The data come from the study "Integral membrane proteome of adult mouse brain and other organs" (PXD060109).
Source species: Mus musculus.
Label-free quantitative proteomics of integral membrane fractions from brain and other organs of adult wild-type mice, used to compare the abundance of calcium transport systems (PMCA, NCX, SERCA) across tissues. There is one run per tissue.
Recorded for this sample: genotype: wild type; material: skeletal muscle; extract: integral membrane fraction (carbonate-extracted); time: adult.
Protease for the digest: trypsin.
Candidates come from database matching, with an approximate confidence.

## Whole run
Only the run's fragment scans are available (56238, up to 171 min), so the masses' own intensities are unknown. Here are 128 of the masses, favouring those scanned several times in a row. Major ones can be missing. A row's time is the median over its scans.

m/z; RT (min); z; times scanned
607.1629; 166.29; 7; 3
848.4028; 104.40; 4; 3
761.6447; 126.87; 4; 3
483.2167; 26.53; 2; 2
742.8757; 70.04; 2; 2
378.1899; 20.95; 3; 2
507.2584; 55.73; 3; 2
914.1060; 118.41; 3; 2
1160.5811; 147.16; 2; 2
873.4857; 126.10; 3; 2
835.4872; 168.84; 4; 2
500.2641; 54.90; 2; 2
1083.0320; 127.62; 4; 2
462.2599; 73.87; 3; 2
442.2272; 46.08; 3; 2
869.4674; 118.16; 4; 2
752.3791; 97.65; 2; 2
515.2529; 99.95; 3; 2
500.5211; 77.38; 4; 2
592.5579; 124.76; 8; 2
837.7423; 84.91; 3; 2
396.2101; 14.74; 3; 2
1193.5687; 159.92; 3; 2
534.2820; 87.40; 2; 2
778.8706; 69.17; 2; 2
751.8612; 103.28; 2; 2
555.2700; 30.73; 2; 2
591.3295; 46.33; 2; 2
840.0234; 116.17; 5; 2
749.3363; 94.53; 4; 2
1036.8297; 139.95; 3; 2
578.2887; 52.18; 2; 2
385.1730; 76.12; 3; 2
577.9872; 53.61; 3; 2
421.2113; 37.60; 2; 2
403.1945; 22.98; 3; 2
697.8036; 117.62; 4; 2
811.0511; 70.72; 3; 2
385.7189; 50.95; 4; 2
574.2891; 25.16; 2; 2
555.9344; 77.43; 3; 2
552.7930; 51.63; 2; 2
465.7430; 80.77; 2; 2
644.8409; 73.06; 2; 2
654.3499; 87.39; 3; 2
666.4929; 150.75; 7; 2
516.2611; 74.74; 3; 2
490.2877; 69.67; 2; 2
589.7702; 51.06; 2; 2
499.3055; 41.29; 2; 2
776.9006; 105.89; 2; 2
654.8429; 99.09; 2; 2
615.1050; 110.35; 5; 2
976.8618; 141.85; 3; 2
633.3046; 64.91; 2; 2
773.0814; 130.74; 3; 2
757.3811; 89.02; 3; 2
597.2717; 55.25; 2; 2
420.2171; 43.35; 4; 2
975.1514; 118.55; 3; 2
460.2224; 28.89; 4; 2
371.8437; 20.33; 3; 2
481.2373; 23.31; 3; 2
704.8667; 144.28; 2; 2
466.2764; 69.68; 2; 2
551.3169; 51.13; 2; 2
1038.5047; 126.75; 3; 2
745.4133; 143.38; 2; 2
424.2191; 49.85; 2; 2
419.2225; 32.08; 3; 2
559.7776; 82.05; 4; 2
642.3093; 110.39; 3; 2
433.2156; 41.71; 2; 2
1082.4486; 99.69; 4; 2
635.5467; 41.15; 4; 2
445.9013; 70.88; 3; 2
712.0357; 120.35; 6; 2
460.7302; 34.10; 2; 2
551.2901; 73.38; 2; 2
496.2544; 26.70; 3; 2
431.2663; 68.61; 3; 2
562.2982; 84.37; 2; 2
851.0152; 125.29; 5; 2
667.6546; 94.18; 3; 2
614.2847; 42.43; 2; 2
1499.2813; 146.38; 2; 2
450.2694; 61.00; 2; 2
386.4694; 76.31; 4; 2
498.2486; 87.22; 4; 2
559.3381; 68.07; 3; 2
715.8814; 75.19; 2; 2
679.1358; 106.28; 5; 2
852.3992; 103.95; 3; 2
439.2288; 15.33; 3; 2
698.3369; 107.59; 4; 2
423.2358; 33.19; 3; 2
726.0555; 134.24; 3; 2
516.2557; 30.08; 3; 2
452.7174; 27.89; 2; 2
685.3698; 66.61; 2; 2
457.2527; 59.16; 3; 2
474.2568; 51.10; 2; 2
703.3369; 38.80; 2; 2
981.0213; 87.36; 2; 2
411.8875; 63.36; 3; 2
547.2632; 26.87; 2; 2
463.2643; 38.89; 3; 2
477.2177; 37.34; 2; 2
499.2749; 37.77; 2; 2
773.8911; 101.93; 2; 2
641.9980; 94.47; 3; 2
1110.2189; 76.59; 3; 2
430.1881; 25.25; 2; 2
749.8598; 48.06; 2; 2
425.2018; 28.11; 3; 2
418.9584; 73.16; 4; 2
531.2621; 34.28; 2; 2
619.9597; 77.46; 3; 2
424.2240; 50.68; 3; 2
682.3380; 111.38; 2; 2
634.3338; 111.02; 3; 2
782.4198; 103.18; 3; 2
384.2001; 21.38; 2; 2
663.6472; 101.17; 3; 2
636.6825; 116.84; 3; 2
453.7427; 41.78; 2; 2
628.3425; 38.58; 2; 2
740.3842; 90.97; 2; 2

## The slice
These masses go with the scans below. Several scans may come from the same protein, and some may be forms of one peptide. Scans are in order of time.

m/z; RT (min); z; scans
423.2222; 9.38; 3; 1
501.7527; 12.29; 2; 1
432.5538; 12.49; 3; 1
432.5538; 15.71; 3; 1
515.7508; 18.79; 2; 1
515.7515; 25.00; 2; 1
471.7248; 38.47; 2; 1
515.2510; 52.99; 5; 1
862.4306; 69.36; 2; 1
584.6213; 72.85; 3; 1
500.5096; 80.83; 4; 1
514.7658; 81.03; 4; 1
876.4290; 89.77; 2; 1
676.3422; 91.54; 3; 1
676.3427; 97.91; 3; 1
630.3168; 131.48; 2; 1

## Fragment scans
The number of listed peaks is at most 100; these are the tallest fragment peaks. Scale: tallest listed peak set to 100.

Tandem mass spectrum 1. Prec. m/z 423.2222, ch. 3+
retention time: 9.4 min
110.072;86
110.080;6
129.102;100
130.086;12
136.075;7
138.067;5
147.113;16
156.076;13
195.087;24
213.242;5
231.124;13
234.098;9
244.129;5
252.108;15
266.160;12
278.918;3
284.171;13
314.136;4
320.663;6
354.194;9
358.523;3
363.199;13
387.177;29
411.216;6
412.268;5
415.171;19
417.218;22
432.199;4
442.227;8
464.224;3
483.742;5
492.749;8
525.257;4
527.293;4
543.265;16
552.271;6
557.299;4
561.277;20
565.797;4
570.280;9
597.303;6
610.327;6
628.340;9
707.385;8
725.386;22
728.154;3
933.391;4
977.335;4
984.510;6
Candidates:
  HGGYKPTDKHK: secure
Protein: Creatine kinase M-type (Ckm, P07310)
Fragment matches: 129.102 (y1-H2O) | 110.072 (imm H) | 387.177 (a4) | 195.087 (b2) | 725.386 (y6) | 417.218 (parent-H2O 3+) | 561.277 (b10 2+) | 415.171 (b4) | 543.265 (b5) | 147.113 (y1) | 252.108 (b3) | 284.171 (y2) | 363.199 (y6 2+) | 266.160 (y2-H2O) | 130.086 (y1-NH3) | 628.340 (y5) | 234.098 (b3-H2O) | 354.194 (y6-H2O 2+) | 707.385 (y6-H2O) | 442.227 (internal-KPTD) | 492.749 (b9 2+) | 136.075 (imm Y) | 320.663 (b6 2+) | 610.327 (y5-H2O) | 552.271 (b10-H2O 2+) | 244.129 (internal-DK) | 483.742 (b9-H2O 2+) | 412.268 (y3) | 527.293 (y4) | 314.136 (internal-PTD) | 525.257 (b5-H2O) | 565.797 (y10 2+)

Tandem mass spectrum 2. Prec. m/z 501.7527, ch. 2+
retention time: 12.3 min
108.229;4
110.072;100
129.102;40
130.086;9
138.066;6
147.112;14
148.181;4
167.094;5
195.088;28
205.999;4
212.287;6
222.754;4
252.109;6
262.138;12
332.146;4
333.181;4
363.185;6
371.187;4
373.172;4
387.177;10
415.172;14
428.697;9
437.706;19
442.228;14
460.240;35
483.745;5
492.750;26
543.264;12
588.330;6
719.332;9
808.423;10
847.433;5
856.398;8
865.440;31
Against scan 1, the neutral mass is about 265.15 Da lighter. The peaks in common include scan 1's b2, b3, b4, b5 and y1. Moved by the same mass, divided by the ion's charge: scan 1's b10 2+ to 428.697 (b8 2+ here), y4 to 262.138 (y2 here), y5 to 363.185 (y3 here), y6 to 460.240 (y4 here).
Candidates:
  HGGYKPTDK: secure
Protein: Creatine kinase M-type (Ckm, P07310)
Fragment matches: 110.072 (imm H) | 129.102 (y1-H2O) | 460.240 (y4) | 865.440 (y8) | 195.088 (b2) | 492.750 (parent-H2O 2+) | 147.112 (y1) | 415.172 (b4) | 442.228 (y4-H2O) | 543.264 (b5) | 262.138 (y2) | 808.423 (y7) | 387.177 (a4) | 428.697 (b8 2+) | 130.086 (y1-NH3) | 856.398 (b8) | 252.109 (b3) | 588.330 (y5) | 363.185 (y3) | 167.094 (a2) | 847.433 (y8-H2O) | 371.187 (b7 2+)

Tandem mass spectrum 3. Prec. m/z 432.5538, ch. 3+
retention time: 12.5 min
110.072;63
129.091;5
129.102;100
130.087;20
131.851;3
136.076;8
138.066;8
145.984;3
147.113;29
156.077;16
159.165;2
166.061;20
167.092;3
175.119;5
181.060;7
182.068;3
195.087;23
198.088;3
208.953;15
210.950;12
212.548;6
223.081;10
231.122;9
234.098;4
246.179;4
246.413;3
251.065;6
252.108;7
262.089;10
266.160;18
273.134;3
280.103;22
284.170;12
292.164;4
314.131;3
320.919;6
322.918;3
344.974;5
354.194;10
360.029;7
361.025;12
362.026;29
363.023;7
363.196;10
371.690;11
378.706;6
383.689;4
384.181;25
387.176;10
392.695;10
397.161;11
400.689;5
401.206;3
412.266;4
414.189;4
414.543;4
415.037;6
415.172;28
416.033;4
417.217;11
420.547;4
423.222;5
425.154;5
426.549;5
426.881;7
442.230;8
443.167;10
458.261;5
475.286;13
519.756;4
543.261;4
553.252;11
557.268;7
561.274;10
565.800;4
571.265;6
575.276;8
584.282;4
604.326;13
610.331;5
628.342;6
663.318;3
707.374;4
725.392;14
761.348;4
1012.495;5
Against scan 1, the neutral mass is about 27.99 Da heavier. Recurring here: that scan's y1, y2, y3, y5, y6, y6 2+ and y10 2+. Shifted by that mass, divided by the ion's charge: that scan's b2 to 223.081, b3 to 280.103, b4 to 443.167, b5 to 571.265, b10 2+ to 575.276.
Candidates:
  [Formyl]-HGGYKPTDKHK: probable
Protein: Creatine kinase M-type (Ckm, P07310)
Fragment matches: 129.102 (y1-H2O) | 110.072 (imm H) | 147.113 (y1) | 415.172 (a4) | 195.087 (a2) | 280.103 (b3) | 130.087 (y1-NH3) | 166.061 (b1) | 266.160 (y2-H2O) | 725.392 (y6) | 284.170 (y2) | 553.252 (b5-H2O) | 363.196 (y6 2+) | 354.194 (y6-H2O 2+) | 262.089 (b3-H2O) | 223.081 (b2) | 443.167 (b4) | 138.066 (a1) | 136.076 (imm Y) | 575.276 (b10 2+) | 442.230 (internal-KPTD) | 252.108 (a3) | 426.881 (parent-NH3 3+) | 628.342 (y5) | 571.265 (b5) | 425.154 (b4-H2O) | 610.331 (y5-H2O) | 426.549 (parent-H2O 3+) | 412.266 (y3) | 565.800 (y10 2+)

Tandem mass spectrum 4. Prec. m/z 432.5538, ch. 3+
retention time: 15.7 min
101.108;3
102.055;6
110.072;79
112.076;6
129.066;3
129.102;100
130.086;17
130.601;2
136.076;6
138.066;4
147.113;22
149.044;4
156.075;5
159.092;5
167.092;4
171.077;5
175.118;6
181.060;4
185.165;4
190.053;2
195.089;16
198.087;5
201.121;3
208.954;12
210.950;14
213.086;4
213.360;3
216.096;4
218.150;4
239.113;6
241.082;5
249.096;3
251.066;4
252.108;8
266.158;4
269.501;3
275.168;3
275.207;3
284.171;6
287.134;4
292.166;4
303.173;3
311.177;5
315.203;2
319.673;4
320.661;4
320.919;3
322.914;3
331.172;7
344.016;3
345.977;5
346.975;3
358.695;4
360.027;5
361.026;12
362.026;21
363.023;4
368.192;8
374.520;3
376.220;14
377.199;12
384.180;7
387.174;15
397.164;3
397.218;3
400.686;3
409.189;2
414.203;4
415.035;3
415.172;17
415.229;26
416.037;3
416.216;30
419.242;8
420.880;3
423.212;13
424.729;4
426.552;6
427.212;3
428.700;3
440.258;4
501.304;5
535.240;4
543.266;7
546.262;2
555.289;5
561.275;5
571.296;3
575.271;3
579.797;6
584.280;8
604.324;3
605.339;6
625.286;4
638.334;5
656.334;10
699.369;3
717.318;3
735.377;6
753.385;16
Same precursor as scan 3, but 3 min later. A modification may sit on another residue here, which would move the fragments between the two sites. Recurring here: that scan's b10 2+, y1 and y2.
Candidates:
  HGGYKPTDK[Formyl]HK: probable
Protein: Creatine kinase M-type (Ckm, P07310)
Fragment matches: 129.102 (y1-H2O) | 110.072 (imm H) | 147.113 (y1) | 130.086 (y1-NH3) | 415.172 (b4) | 195.089 (b2) | 753.385 (y6) | 387.174 (a4) | 377.199 (y6 2+) | 656.334 (y5) | 252.108 (b3) | 368.192 (y6-H2O 2+) | 543.266 (b5) | 136.076 (imm Y) | 735.377 (y6-H2O) | 579.797 (y10 2+) | 426.552 (parent-H2O 3+) | 284.171 (y2) | 555.289 (y4) | 638.334 (y5-H2O) | 440.258 (y3) | 167.092 (a2) | 266.158 (y2-H2O) | 320.661 (b6 2+) | 428.700 (b8 2+) | 397.164 (b4-H2O) | 575.271 (b10 2+) | 101.108 (imm K)

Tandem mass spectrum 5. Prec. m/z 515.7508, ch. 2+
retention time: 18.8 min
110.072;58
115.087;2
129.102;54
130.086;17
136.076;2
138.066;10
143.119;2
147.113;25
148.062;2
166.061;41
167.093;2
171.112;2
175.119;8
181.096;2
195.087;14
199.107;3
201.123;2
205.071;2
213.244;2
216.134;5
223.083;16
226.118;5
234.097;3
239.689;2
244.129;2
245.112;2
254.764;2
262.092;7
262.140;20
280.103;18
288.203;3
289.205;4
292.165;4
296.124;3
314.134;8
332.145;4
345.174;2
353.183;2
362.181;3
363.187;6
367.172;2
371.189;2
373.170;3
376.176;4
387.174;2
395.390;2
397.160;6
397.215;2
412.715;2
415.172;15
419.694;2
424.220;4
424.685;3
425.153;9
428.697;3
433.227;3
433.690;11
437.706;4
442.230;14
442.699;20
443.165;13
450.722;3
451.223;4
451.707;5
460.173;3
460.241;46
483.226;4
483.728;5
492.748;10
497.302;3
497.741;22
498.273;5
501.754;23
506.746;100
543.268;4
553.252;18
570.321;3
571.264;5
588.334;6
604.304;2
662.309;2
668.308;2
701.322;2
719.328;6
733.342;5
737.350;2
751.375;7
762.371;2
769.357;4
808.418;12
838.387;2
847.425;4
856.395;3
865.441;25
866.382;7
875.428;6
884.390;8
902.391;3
Relative to scan 2, this peptide measures about 28.00 Da heavier. Shared peaks include scan 2's y1, y2, y3, y4, y5, y7 and y8. Shifted by that mass: scan 2's b2 to 223.083, b3 to 280.103, b4 to 443.165, b5 to 571.264, b8 to 884.390.
Candidates:
  [Formyl]-HGGYKPTDK: probable
Protein: Creatine kinase M-type (Ckm, P07310)
Fragment matches: 506.746 (parent-H2O 2+) | 110.072 (imm H) | 129.102 (y1-H2O) | 460.241 (y4) | 166.061 (b1) | 147.113 (y1) | 865.441 (y8) | 442.699 (b8 2+) | 262.140 (y2) | 553.252 (b5-H2O) | 280.103 (b3) | 130.086 (y1-NH3) | 223.083 (b2) | 415.172 (a4) | 195.087 (a2) | 442.230 (y4-H2O) | 443.165 (b4) | 808.418 (y7) | 433.690 (b8-H2O 2+) | 138.066 (a1) | 425.153 (b4-H2O) | 884.390 (b8) | 314.134 (internal-PTD) | 262.092 (b3-H2O) | 866.382 (b8-H2O) | 588.334 (y5) | 363.187 (y3) | 571.264 (b5) | 543.268 (a5) | 847.425 (y8-H2O) | 292.165 (internal-YK) | 769.357 (b7) | 424.220 (y8-H2O 2+) | 376.176 (b7-H2O 2+) | 296.124 (internal-PTD-H2O) | 199.107 (internal-PT) | 856.395 (a8) | 433.227 (y8 2+) | 570.321 (y5-H2O) | 205.071 (b2-H2O) | 136.076 (imm Y) | 668.308 (b6) | 171.112 (internal-PT-CO) | 181.096 (internal-PT-H2O) | 345.174 (y3-H2O) | 245.112 (y2-NH3) | 244.129 (y2-H2O)

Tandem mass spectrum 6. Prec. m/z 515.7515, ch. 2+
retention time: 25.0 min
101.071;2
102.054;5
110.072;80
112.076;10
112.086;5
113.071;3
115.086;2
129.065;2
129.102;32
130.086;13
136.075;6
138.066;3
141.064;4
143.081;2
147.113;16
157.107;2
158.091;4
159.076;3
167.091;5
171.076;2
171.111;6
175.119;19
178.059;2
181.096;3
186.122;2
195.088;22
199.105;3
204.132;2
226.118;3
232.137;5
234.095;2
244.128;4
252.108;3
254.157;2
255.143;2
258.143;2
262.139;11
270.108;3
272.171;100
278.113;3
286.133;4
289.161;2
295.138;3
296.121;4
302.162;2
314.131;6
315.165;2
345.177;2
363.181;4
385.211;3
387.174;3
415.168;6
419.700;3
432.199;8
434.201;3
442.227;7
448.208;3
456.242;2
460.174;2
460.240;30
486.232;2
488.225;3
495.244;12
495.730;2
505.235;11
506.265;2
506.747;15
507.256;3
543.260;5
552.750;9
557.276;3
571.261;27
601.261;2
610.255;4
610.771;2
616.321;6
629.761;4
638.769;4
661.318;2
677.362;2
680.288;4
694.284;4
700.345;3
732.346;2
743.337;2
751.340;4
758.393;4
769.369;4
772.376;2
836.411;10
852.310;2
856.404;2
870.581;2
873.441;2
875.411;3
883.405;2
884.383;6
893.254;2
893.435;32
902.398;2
The same precursor as scan 5, but 6 min later. A modification may sit on another residue here, which would move the fragments between the two sites. The peaks in common include that scan's b5, b7, b8, y1, y2, y3 and y4.
Candidates:
  HGGYK[Formyl]PTDK: probable
Protein: Creatine kinase M-type (Ckm, P07310)
Fragment matches: 110.072 (imm H) | 893.435 (y8) | 129.102 (y1-H2O) | 460.240 (y4) | 571.261 (b5) | 195.088 (b2) | 147.113 (y1) | 506.747 (parent-H2O 2+) | 130.086 (y1-NH3) | 262.139 (y2) | 836.411 (y7) | 442.227 (y4-H2O) | 314.131 (internal-PTD) | 415.168 (b4) | 136.075 (imm Y) | 884.383 (b8) | 616.321 (y5) | 171.111 (internal-PT-CO) | 167.091 (a2) | 769.369 (b7) | 751.340 (b7-H2O) | 296.121 (internal-PTD-H2O) | 363.181 (y3) | 244.128 (y2-H2O) | 286.133 (b5 2+) | 181.096 (internal-PT-H2O) | 434.201 (internal-GGYK[Formyl]) | 387.174 (a4) | 199.105 (internal-PT) | 252.108 (b3) | 278.113 (internal-GGY) | 875.411 (y8-H2O) | 234.095 (b3-H2O) | 345.177 (y3-H2O)

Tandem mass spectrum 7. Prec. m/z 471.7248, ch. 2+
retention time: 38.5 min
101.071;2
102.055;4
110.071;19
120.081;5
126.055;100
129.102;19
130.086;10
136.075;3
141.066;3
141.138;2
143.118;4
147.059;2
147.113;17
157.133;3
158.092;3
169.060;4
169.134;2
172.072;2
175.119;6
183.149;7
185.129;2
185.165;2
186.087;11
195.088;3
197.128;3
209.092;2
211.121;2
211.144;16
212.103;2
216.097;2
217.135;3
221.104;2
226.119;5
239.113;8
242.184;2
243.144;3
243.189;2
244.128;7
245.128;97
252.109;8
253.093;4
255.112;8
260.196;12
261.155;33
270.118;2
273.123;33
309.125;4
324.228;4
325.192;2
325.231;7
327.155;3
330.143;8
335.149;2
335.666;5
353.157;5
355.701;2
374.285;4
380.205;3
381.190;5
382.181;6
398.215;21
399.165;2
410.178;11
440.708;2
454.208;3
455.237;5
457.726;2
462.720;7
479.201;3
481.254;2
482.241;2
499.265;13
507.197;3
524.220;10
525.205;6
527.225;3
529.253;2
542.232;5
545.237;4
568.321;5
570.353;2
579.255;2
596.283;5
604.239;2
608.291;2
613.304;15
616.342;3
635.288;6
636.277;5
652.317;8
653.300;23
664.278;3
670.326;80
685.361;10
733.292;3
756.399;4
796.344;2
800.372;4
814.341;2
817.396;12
Candidates:
  [Formyl]-PFGNTHNK: probable
Protein: Creatine kinase M-type (Ckm, P07310)
Fragment matches: 126.055 (b1) | 245.128 (a2) | 670.326 (y6) | 273.123 (b2) | 261.155 (y2) | 653.300 (y6-NH3) | 398.215 (y3) | 129.102 (y1-H2O) | 110.071 (imm H) | 147.113 (y1) | 613.304 (y5) | 499.265 (y4) | 817.396 (y7) | 410.178 (internal-GNTH) | 130.086 (y1-NH3) | 330.143 (b3) | 255.112 (b2-H2O) | 652.317 (y6-H2O) | 252.109 (internal-HN) | 239.113 (internal-TH) | 462.720 (parent-H2O 2+) | 244.128 (y2-NH3) | 335.666 (y6 2+) | 596.283 (y5-NH3) | 381.190 (y3-NH3) | 353.157 (internal-NTH) | 120.081 (imm F) | 545.237 (b5) | 800.372 (y7-NH3) | 243.144 (y2-H2O) | 527.225 (b5-H2O) | 380.205 (y3-H2O) | 664.278 (b6-H2O) | 327.155 (y6-NH3 2+) | 216.097 (internal-NT) | 172.072 (internal-GN) | 481.254 (y4-H2O) | 221.104 (internal-TH-H2O)

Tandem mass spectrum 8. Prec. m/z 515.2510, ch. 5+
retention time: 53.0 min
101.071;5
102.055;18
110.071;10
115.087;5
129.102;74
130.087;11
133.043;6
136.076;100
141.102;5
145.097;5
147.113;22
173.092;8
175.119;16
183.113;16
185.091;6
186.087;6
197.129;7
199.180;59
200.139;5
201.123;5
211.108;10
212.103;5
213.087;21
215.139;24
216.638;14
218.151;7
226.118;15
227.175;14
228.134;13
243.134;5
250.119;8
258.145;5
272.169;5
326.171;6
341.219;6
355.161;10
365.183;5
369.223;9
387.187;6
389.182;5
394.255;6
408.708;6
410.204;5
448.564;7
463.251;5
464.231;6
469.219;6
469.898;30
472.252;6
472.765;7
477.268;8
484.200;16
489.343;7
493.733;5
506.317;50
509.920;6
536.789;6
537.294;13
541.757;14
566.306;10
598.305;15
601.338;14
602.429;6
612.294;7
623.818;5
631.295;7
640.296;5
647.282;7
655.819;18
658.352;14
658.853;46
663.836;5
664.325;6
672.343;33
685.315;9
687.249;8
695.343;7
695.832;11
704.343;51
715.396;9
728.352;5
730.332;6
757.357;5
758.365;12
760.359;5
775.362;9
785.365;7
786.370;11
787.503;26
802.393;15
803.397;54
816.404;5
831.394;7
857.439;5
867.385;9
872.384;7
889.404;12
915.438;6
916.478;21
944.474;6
Candidates:
  LNYKPQEEYPDLSKHNNHM[Oxidation]AK: secure
Protein: Creatine kinase M-type (Ckm, P07310)
Fragment matches: 136.076 (imm Y) | 129.102 (y1-H2O) | 704.343 (y12 2+) | 672.343 (y12-CH4SO 2+) | 469.898 (y12 3+) | 147.113 (y1) | 655.819 (y11 2+) | 102.055 (imm E) | 484.200 (internal-PQEE) | 598.305 (y10 2+) | 541.757 (y9 2+) | 228.134 (b2) | 695.832 (y12-NH3 2+) | 130.087 (y1-NH3) | 566.306 (y10-CH4SO 2+) | 110.071 (imm H) | 355.161 (internal-PQE) | 211.108 (b2-NH3) | 685.315 (y17 3+) | 867.385 (y7) | 695.343 (y12-H2O 2+) | 218.151 (y2) | 730.332 (y6) | 326.171 (internal-PDL) | 101.071 (imm Q) | 201.123 (y2-NH3) | 623.818 (y11-CH4SO 2+) | 200.139 (a2) | 365.183 (y3)

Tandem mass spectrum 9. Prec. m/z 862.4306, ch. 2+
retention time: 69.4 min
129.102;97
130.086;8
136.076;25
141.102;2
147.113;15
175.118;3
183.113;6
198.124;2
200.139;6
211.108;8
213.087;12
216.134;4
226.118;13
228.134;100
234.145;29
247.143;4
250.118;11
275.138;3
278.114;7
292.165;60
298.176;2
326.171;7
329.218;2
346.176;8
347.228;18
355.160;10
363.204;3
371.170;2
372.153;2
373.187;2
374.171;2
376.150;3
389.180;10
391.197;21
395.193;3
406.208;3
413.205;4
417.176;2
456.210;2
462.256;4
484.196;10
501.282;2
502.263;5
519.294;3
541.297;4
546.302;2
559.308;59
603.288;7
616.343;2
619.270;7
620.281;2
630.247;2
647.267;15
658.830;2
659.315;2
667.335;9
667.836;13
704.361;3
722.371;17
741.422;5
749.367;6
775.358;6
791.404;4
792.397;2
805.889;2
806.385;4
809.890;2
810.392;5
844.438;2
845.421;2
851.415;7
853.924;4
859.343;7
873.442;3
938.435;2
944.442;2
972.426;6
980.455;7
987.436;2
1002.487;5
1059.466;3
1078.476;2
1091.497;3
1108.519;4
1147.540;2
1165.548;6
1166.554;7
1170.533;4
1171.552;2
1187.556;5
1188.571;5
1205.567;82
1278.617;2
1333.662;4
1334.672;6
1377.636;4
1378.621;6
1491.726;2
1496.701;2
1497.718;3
Candidates:
  LNYKPQEEYPDLSK: secure
Protein: Creatine kinase M-type (Ckm, P07310)
Fragment matches: 228.134 (b2) | 129.102 (y1-H2O) | 1205.567 (y10) | 292.165 (internal-YK) | 559.308 (y5) | 234.145 (y2) | 136.076 (imm Y) | 391.197 (b3) | 347.228 (y3) | 722.371 (y6) | 147.113 (y1) | 647.267 (internal-PQEEY) | 667.836 (y11 2+ isotope) | 226.118 (internal-PQ) | 213.087 (internal-PD) | 250.118 (internal-NY-CO) | 355.160 (internal-PQE) | 667.335 (y11 2+) | 130.086 (y1-NH3) | 211.108 (b2-NH3) | 278.114 (internal-NY) | 980.455 (y8) | 851.415 (y7) | 603.288 (y10 2+) | 1166.554 (b9 isotope) | 326.171 (internal-PDL) | 1165.548 (b9) | 200.139 (a2) | 1334.672 (y11 isotope) | 1187.556 (y10-H2O) | 502.263 (b4-NH3) | 1002.487 (b8) | 541.297 (y5-H2O) | 462.256 (y4) | 413.205 (internal-PDLS) | 216.134 (y2-H2O) | 1333.662 (y11) | 1108.519 (y9) | 1377.636 (b11) | 853.924 (parent-NH3 2+) | 406.208 (internal-NYK) | 1091.497 (y9-NH3) | 363.204 (a3) | 704.361 (y6-H2O) | 376.150 (internal-YPD) | 519.294 (b4) | 873.442 (b7) | 374.171 (b3-NH3) | 616.343 (b5) | 373.187 (b3-H2O) | 501.282 (b4-H2O) | 198.124 (internal-PQ-CO) | 329.218 (y3-H2O) | 805.889 (y13 2+) | 1147.540 (b9-H2O)

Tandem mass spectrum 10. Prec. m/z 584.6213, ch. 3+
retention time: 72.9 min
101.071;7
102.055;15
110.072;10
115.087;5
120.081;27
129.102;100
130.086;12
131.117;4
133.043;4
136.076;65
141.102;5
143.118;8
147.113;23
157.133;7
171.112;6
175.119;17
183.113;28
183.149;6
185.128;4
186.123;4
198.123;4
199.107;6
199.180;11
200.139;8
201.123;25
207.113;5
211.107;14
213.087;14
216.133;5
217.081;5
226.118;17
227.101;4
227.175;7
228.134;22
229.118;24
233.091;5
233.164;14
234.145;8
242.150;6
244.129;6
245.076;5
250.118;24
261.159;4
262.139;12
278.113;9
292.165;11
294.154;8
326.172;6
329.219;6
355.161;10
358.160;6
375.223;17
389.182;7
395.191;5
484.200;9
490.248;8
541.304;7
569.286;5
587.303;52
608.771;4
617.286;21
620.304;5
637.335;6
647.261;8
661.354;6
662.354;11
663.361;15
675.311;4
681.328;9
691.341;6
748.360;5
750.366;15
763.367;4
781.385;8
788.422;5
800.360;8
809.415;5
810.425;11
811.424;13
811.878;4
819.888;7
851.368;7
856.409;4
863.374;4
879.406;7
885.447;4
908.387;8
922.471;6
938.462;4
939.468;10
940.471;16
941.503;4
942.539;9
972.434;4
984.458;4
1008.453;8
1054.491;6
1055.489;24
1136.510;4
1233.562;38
Compared with scan 9, this peptide measures about 28.00 Da heavier. Shared peaks include scan 9's b2 and y1. Moved by the same mass: scan 9's y2 to 262.139, y3 to 375.223, y4 to 490.248, y5 to 587.303, y6 to 750.366.
Candidates:
  LNYKPQEEYPDLS[Formyl]K: probable
Protein: Creatine kinase M-type (Ckm, P07310)
Fragment matches: 129.102 (y1-H2O) | 136.076 (imm Y) | 587.303 (y5) | 1233.562 (y10) | 147.113 (y1) | 228.134 (b2) | 617.286 (y10 2+) | 375.223 (y3) | 750.366 (y6) | 102.055 (imm E) | 211.107 (b2-NH3) | 262.139 (y2) | 130.086 (y1-NH3) | 355.161 (internal-PQE) | 681.328 (y11 2+) | 484.200 (internal-PQEE) | 1008.453 (y8) | 647.261 (internal-PQEEY) | 490.248 (y4) | 200.139 (a2) | 294.154 (y5 2+) | 101.071 (imm Q) | 879.406 (y7) | 819.888 (y13 2+) | 244.129 (y2-H2O) | 326.172 (internal-PDL) | 608.771 (y10-NH3 2+) | 1136.510 (y9)

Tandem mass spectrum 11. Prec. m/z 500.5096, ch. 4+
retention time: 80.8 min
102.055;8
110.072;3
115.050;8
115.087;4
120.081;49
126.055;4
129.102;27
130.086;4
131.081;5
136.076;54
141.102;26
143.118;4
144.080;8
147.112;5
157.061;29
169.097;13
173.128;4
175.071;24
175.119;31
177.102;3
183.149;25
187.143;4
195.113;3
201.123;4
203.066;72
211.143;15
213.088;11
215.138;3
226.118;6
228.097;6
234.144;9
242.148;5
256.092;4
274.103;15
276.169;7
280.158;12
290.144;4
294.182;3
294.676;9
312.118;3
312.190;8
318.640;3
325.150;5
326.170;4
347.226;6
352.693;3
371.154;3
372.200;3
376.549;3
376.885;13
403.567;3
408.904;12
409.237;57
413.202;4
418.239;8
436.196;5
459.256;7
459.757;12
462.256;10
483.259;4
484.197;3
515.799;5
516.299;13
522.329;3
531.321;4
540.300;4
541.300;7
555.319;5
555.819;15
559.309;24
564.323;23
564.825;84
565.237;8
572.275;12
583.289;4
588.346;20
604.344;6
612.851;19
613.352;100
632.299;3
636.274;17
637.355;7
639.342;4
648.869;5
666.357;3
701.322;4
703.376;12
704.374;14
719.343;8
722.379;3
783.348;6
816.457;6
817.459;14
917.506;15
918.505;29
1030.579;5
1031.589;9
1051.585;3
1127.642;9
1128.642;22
Relative to scan 9, this peptide measures about 275.16 Da heavier. The peaks in common include that scan's y1, y2, y3, y4, y5 and y6. Moved by the same mass: scan 9's b3 to 666.357 (b5 here).
Candidates:
  FKLNYKPQEEYPDLSK: secure
Protein: Creatine kinase M-type (Ckm, P07310)
Fragment matches: 136.076 (imm Y) | 120.081 (imm F) | 129.102 (y1-H2O) | 559.309 (y5) | 704.374 (y6-H2O) | 280.158 (y5 2+) | 462.256 (y4) | 234.144 (y2) | 102.055 (imm E) | 541.300 (y5-H2O) | 276.169 (b2) | 347.226 (y3) | 147.112 (y1) | 130.086 (y1-NH3) | 639.342 (b10 2+) | 722.379 (y6) | 666.357 (b5)

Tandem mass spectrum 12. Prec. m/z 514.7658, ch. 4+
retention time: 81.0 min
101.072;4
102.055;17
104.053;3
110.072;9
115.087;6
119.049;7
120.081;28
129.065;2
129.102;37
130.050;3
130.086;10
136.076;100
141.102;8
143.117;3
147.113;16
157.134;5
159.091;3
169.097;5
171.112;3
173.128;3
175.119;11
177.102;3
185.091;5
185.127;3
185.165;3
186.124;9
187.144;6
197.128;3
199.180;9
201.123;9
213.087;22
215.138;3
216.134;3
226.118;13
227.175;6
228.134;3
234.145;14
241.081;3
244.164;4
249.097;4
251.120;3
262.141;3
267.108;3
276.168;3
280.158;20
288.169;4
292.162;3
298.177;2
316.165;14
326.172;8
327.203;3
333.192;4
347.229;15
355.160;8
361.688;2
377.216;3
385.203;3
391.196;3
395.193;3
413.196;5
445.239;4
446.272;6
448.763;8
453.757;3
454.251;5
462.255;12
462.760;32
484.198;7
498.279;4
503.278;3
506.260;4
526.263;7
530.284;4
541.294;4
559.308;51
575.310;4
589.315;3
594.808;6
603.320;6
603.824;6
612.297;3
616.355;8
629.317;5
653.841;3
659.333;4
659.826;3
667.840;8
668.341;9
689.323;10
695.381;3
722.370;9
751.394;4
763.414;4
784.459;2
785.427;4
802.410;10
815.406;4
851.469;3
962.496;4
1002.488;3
Candidates:
  [Carbamidomethyl]-FKLNYKPQEEYPDLSK: uncertain
  FK[Carbamidomethyl]LNYKPQEEYPDLSK: outside chance
Same sequence; the site is what is uncertain.
Protein: Creatine kinase M-type (Ckm, P07310), if the peptide is right
Fragment matches (first sequence): 136.076 (imm Y) | 559.308 (y5) | 129.102 (y1-H2O) | 120.081 (imm F) | 213.087 (internal-PD) | 280.158 (y5 2+) | 102.055 (imm E) | 147.113 (y1) | 347.229 (y3) | 316.165 (b2-NH3) | 234.145 (y2) | 226.118 (internal-PQ) | 462.255 (y4) | 130.086 (y1-NH3) | 201.123 (internal-LS) | 668.341 (b10 2+ isotope) | 722.370 (y6) | 667.840 (b10 2+) | 355.160 (internal-PQE) | 326.172 (internal-PDL) | 446.272 (b3) | 594.808 (b9-NH3 2+) | 603.824 (b9 2+ isotope) | 603.320 (b9 2+) | 185.091 (internal-PD-CO) | 659.333 (b10-NH3 2+) | 530.284 (b8-NH3 2+) | 541.294 (y5-H2O) | 101.072 (imm Q) | 333.192 (b2) | 228.134 (internal-LN) | 177.102 (a1) | 173.128 (internal-LS-CO) | 216.134 (y2-H2O) | 391.196 (internal-LNY) | 851.469 (b6) | 361.688 (y6 2+)

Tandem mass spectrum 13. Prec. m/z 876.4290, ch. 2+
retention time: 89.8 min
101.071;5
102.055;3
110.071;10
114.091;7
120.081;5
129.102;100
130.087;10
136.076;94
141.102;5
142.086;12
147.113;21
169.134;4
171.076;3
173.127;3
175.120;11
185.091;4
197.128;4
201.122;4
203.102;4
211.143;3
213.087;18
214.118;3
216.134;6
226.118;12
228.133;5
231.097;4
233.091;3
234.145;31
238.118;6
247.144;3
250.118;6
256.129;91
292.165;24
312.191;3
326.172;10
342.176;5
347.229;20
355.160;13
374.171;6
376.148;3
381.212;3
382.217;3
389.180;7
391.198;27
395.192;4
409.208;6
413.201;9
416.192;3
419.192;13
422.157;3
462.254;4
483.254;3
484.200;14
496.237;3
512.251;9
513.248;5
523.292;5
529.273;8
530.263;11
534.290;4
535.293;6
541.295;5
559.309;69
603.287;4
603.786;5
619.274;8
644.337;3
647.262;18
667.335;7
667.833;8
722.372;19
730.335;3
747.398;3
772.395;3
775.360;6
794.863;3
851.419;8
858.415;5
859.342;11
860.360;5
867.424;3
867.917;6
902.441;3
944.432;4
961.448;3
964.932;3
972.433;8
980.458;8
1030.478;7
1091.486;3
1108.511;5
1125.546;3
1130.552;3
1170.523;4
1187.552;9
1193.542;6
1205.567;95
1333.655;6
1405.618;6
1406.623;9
Compared with scan 9, the neutral mass is about 28.00 Da heavier. Shared peaks include scan 9's y6, y7, y8, y9, y10, y10 2+, y11 and y11 2+. Shifted by that mass: that scan's b2 to 256.129, b3 to 419.192, b5 to 644.337, b8 to 1030.478, b9 to 1193.542.
Candidates:
  [Formyl]-LNYKPQEEYPDLSK: probable
Protein: Creatine kinase M-type (Ckm, P07310)
Fragment matches: 129.102 (y1-H2O) | 1205.567 (y10) | 136.076 (imm Y) | 256.129 (b2) | 559.309 (y5) | 234.145 (y2) | 391.198 (a3) | 292.165 (internal-YK) | 147.113 (y1) | 347.229 (y3) | 722.372 (y6) | 647.262 (internal-PQEEY) | 213.087 (internal-PD) | 484.200 (internal-PQEE) | 419.192 (b3) | 355.160 (internal-PQE) | 142.086 (b1) | 226.118 (internal-PQ) | 530.263 (b4-NH3) | 130.087 (y1-NH3) | 326.172 (internal-PDL) | 1406.623 (b11 isotope) | 413.201 (internal-PDLS) | 1187.552 (y10-H2O) | 851.419 (y7) | 980.458 (y8) | 667.833 (y11 2+ isotope) | 529.273 (b4-H2O) | 114.091 (a1) | 667.335 (y11 2+) | 1030.478 (b8) | 867.917 (parent-NH3 2+) | 238.118 (b2-H2O) | 1333.655 (y11) | 216.134 (y2-H2O) | 1193.542 (b9) | 1405.618 (b11) | 541.295 (y5-H2O) | 1108.511 (y9) | 228.133 (a2) | 101.071 (imm Q) | 603.786 (y10 2+ isotope) | 185.091 (internal-PD-CO) | 462.254 (y4) | 201.122 (internal-LS) | 603.287 (y10 2+) | 867.424 (parent-H2O 2+) | 772.395 (b6) | 1091.486 (y9-NH3) | 794.863 (b13-NH3 2+) | 102.055 (imm E) | 644.337 (b5) | 422.157 (internal-EEY) | 376.148 (internal-YPD) | 173.127 (internal-LS-CO) | 483.254 (internal-KPQE)

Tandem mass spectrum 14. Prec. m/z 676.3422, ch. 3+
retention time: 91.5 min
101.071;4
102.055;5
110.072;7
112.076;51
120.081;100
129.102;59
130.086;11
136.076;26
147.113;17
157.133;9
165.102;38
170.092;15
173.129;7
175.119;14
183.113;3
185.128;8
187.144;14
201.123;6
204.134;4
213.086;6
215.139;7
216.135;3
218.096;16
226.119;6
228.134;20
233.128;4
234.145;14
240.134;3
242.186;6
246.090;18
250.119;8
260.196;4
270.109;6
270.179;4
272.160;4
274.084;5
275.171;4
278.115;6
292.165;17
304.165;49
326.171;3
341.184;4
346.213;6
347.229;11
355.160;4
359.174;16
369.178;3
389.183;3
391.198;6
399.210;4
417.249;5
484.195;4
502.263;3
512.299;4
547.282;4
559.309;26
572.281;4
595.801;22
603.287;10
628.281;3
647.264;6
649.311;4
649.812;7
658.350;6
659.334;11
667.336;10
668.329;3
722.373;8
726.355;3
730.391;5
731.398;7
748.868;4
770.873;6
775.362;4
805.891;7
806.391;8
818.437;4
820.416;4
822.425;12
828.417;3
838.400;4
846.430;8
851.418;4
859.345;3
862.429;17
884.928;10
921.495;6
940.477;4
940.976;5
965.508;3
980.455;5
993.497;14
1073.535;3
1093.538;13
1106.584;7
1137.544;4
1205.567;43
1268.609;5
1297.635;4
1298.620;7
Against scan 11, the neutral mass is about 28.00 Da heavier. The peaks in common include scan 11's y1, y2, y3, y5 and y6. Shifted by that mass: that scan's b2 to 304.165.
Candidates:
  FK[Formyl]LNYKPQEEYPDLSK: favoured
  [Formyl]-FKLNYKPQEEYPDLSK: outside chance
Same sequence; the site is what is uncertain.
Protein: Creatine kinase M-type (Ckm, P07310)
Fragment matches (first sequence): 120.081 (imm F) | 129.102 (y1-H2O) | 304.165 (b2) | 1205.567 (y10) | 136.076 (imm Y) | 559.309 (y5) | 147.113 (y1) | 862.429 (y14 2+) | 234.145 (y2) | 347.229 (y3) | 130.086 (y1-NH3) | 603.287 (y10 2+) | 667.336 (y11 2+) | 806.391 (y13 2+ isotope) | 722.373 (y6) | 805.891 (y13 2+) | 391.198 (internal-LNY) | 647.264 (internal-PQEEY) | 417.249 (b3) | 940.976 (y15 2+ isotope) | 980.455 (y8) | 102.055 (imm E) | 355.160 (internal-PQE) | 851.418 (y7) | 940.477 (y15 2+) | 748.868 (y12 2+) | 101.071 (imm Q) | 216.135 (y2-H2O) | 326.171 (internal-PDL)

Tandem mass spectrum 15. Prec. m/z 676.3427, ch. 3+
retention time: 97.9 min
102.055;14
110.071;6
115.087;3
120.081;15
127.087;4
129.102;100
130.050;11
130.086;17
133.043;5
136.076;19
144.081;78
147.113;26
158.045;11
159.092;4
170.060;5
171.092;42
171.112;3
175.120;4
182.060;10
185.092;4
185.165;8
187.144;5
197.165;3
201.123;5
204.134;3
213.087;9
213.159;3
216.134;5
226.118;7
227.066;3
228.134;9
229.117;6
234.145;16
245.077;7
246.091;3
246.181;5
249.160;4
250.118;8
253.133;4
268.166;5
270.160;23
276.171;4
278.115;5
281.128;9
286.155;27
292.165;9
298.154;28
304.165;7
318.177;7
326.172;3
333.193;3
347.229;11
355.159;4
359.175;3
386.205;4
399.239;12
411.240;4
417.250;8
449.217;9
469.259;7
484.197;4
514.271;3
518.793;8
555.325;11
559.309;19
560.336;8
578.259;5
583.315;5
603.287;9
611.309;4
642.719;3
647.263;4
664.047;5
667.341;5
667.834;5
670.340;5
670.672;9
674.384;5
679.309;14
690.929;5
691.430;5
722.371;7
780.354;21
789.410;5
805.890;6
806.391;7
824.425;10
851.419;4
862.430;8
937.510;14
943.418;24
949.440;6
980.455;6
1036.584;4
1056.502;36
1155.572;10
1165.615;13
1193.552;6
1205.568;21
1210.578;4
Against scan 11, this peptide measures about 28.00 Da heavier. The peaks in common include scan 11's y1, y2, y3, y5 and y6. Moved by the same mass: that scan's b2 to 304.165.
Candidates:
  [Formyl]-FKLNYKPQEEYPDLSK: favoured
  FK[Formyl]LNYKPQEEYPDLSK: outside chance
Same sequence; the site is what is uncertain.
Protein: Creatine kinase M-type (Ckm, P07310)
Fragment matches (first sequence): 129.102 (y1-H2O) | 286.155 (b2-H2O) | 147.113 (y1) | 1205.568 (y10) | 136.076 (imm Y) | 559.309 (y5) | 130.086 (y1-NH3) | 234.145 (y2) | 120.081 (imm F) | 102.055 (imm E) | 399.239 (b3-H2O) | 347.229 (y3) | 603.287 (y10 2+) | 670.672 (parent-NH3 3+) | 417.250 (b3) | 862.430 (y14 2+) | 304.165 (b2) | 806.391 (y13 2+ isotope) | 722.371 (y6) | 805.890 (y13 2+) | 980.455 (y8) | 667.341 (y11 2+) | 670.340 (parent-H2O 3+) | 216.134 (y2-H2O) | 276.171 (a2) | 647.263 (internal-PQEEY) | 355.159 (internal-PQE) | 851.419 (y7) | 514.271 (b4-NH3) | 326.172 (internal-PDL)

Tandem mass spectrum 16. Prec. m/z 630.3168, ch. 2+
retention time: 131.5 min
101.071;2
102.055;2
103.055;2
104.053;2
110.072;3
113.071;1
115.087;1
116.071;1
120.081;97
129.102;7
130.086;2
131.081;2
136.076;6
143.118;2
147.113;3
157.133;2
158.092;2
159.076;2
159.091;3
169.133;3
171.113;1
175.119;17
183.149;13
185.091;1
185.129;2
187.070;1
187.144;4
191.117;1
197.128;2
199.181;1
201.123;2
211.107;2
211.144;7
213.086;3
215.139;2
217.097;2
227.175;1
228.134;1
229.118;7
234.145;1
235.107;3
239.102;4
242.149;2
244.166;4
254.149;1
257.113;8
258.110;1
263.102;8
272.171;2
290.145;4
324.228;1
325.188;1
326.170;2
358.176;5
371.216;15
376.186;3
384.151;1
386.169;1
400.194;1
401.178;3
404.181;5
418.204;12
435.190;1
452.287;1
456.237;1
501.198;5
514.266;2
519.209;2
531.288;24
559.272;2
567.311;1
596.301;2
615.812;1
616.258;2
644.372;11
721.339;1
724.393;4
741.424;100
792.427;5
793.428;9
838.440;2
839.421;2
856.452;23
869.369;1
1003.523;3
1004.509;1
Candidates:
  [Formyl]-DLFDPIIQDR: probable
Protein: Creatine kinase M-type (Ckm, P07310)
Fragment matches: 741.424 (y6) | 120.081 (imm F) | 531.288 (y4) | 856.452 (y7) | 175.119 (y1) | 371.216 (y6 2+) | 183.149 (internal-PI-CO) | 418.204 (y3) | 644.372 (y5) | 257.113 (b2) | 263.102 (internal-FD) | 211.144 (internal-PI) | 229.118 (a2) | 501.198 (b4-H2O) | 404.181 (b3) | 290.145 (y2) | 239.102 (b2-H2O) | 724.393 (y6-NH3) | 1003.523 (y8) | 376.186 (a3) | 235.107 (internal-FD-CO) | 213.086 (internal-DP) | 401.178 (y3-NH3) | 242.149 (internal-IQ) | 101.071 (imm Q) | 326.170 (internal-DPI) | 158.092 (y1-NH3) | 514.266 (y4-NH3) | 616.258 (b5) | 839.421 (y7-NH3) | 838.440 (y7-H2O) | 519.209 (b4) | 324.228 (internal-PII) | 386.169 (b3-H2O) | 185.091 (internal-DP-CO) | 199.181 (internal-II-CO) | 567.311 (internal-PIIQD) | 452.287 (internal-PIIQ) | 400.194 (y3-H2O) | 227.175 (internal-II)

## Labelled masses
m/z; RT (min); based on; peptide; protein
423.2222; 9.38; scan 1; HGGYKPTDKHK; Ckm
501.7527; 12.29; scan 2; HGGYKPTDK; Ckm
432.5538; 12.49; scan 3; [Formyl]-HGGYKPTDKHK; Ckm
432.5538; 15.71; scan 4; HGGYKPTDK[Formyl]HK; Ckm
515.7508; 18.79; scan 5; [Formyl]-HGGYKPTDK; Ckm
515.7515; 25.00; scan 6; HGGYK[Formyl]PTDK; Ckm
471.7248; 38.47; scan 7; [Formyl]-PFGNTHNK; Ckm
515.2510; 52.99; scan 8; LNYKPQEEYPDLSKHNNHM[Oxidation]AK; Ckm
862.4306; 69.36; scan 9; LNYKPQEEYPDLSK; Ckm
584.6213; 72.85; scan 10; LNYKPQEEYPDLS[Formyl]K; Ckm
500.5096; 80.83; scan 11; FKLNYKPQEEYPDLSK; Ckm
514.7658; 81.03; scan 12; [Carbamidomethyl]-FKLNYKPQEEYPDLSK (only a guess); Ckm, if the peptide is right
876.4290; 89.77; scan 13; [Formyl]-LNYKPQEEYPDLSK; Ckm
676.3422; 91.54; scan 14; FK[Formyl]LNYKPQEEYPDLSK (site uncertain); Ckm
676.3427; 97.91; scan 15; [Formyl]-FKLNYKPQEEYPDLSK (site uncertain); Ckm
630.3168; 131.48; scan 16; [Formyl]-DLFDPIIQDR; Ckm

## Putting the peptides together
- Scans 1, 2, 3, 4, 5, 6, 7, 8, 9, 10, 11, 13, 14, 15 and 16: 7 peptides of Creatine kinase M-type (Ckm, P07310). These scans cover residues 2-32 and 87-107 of its 381 residues. Scan 12 may belong here too.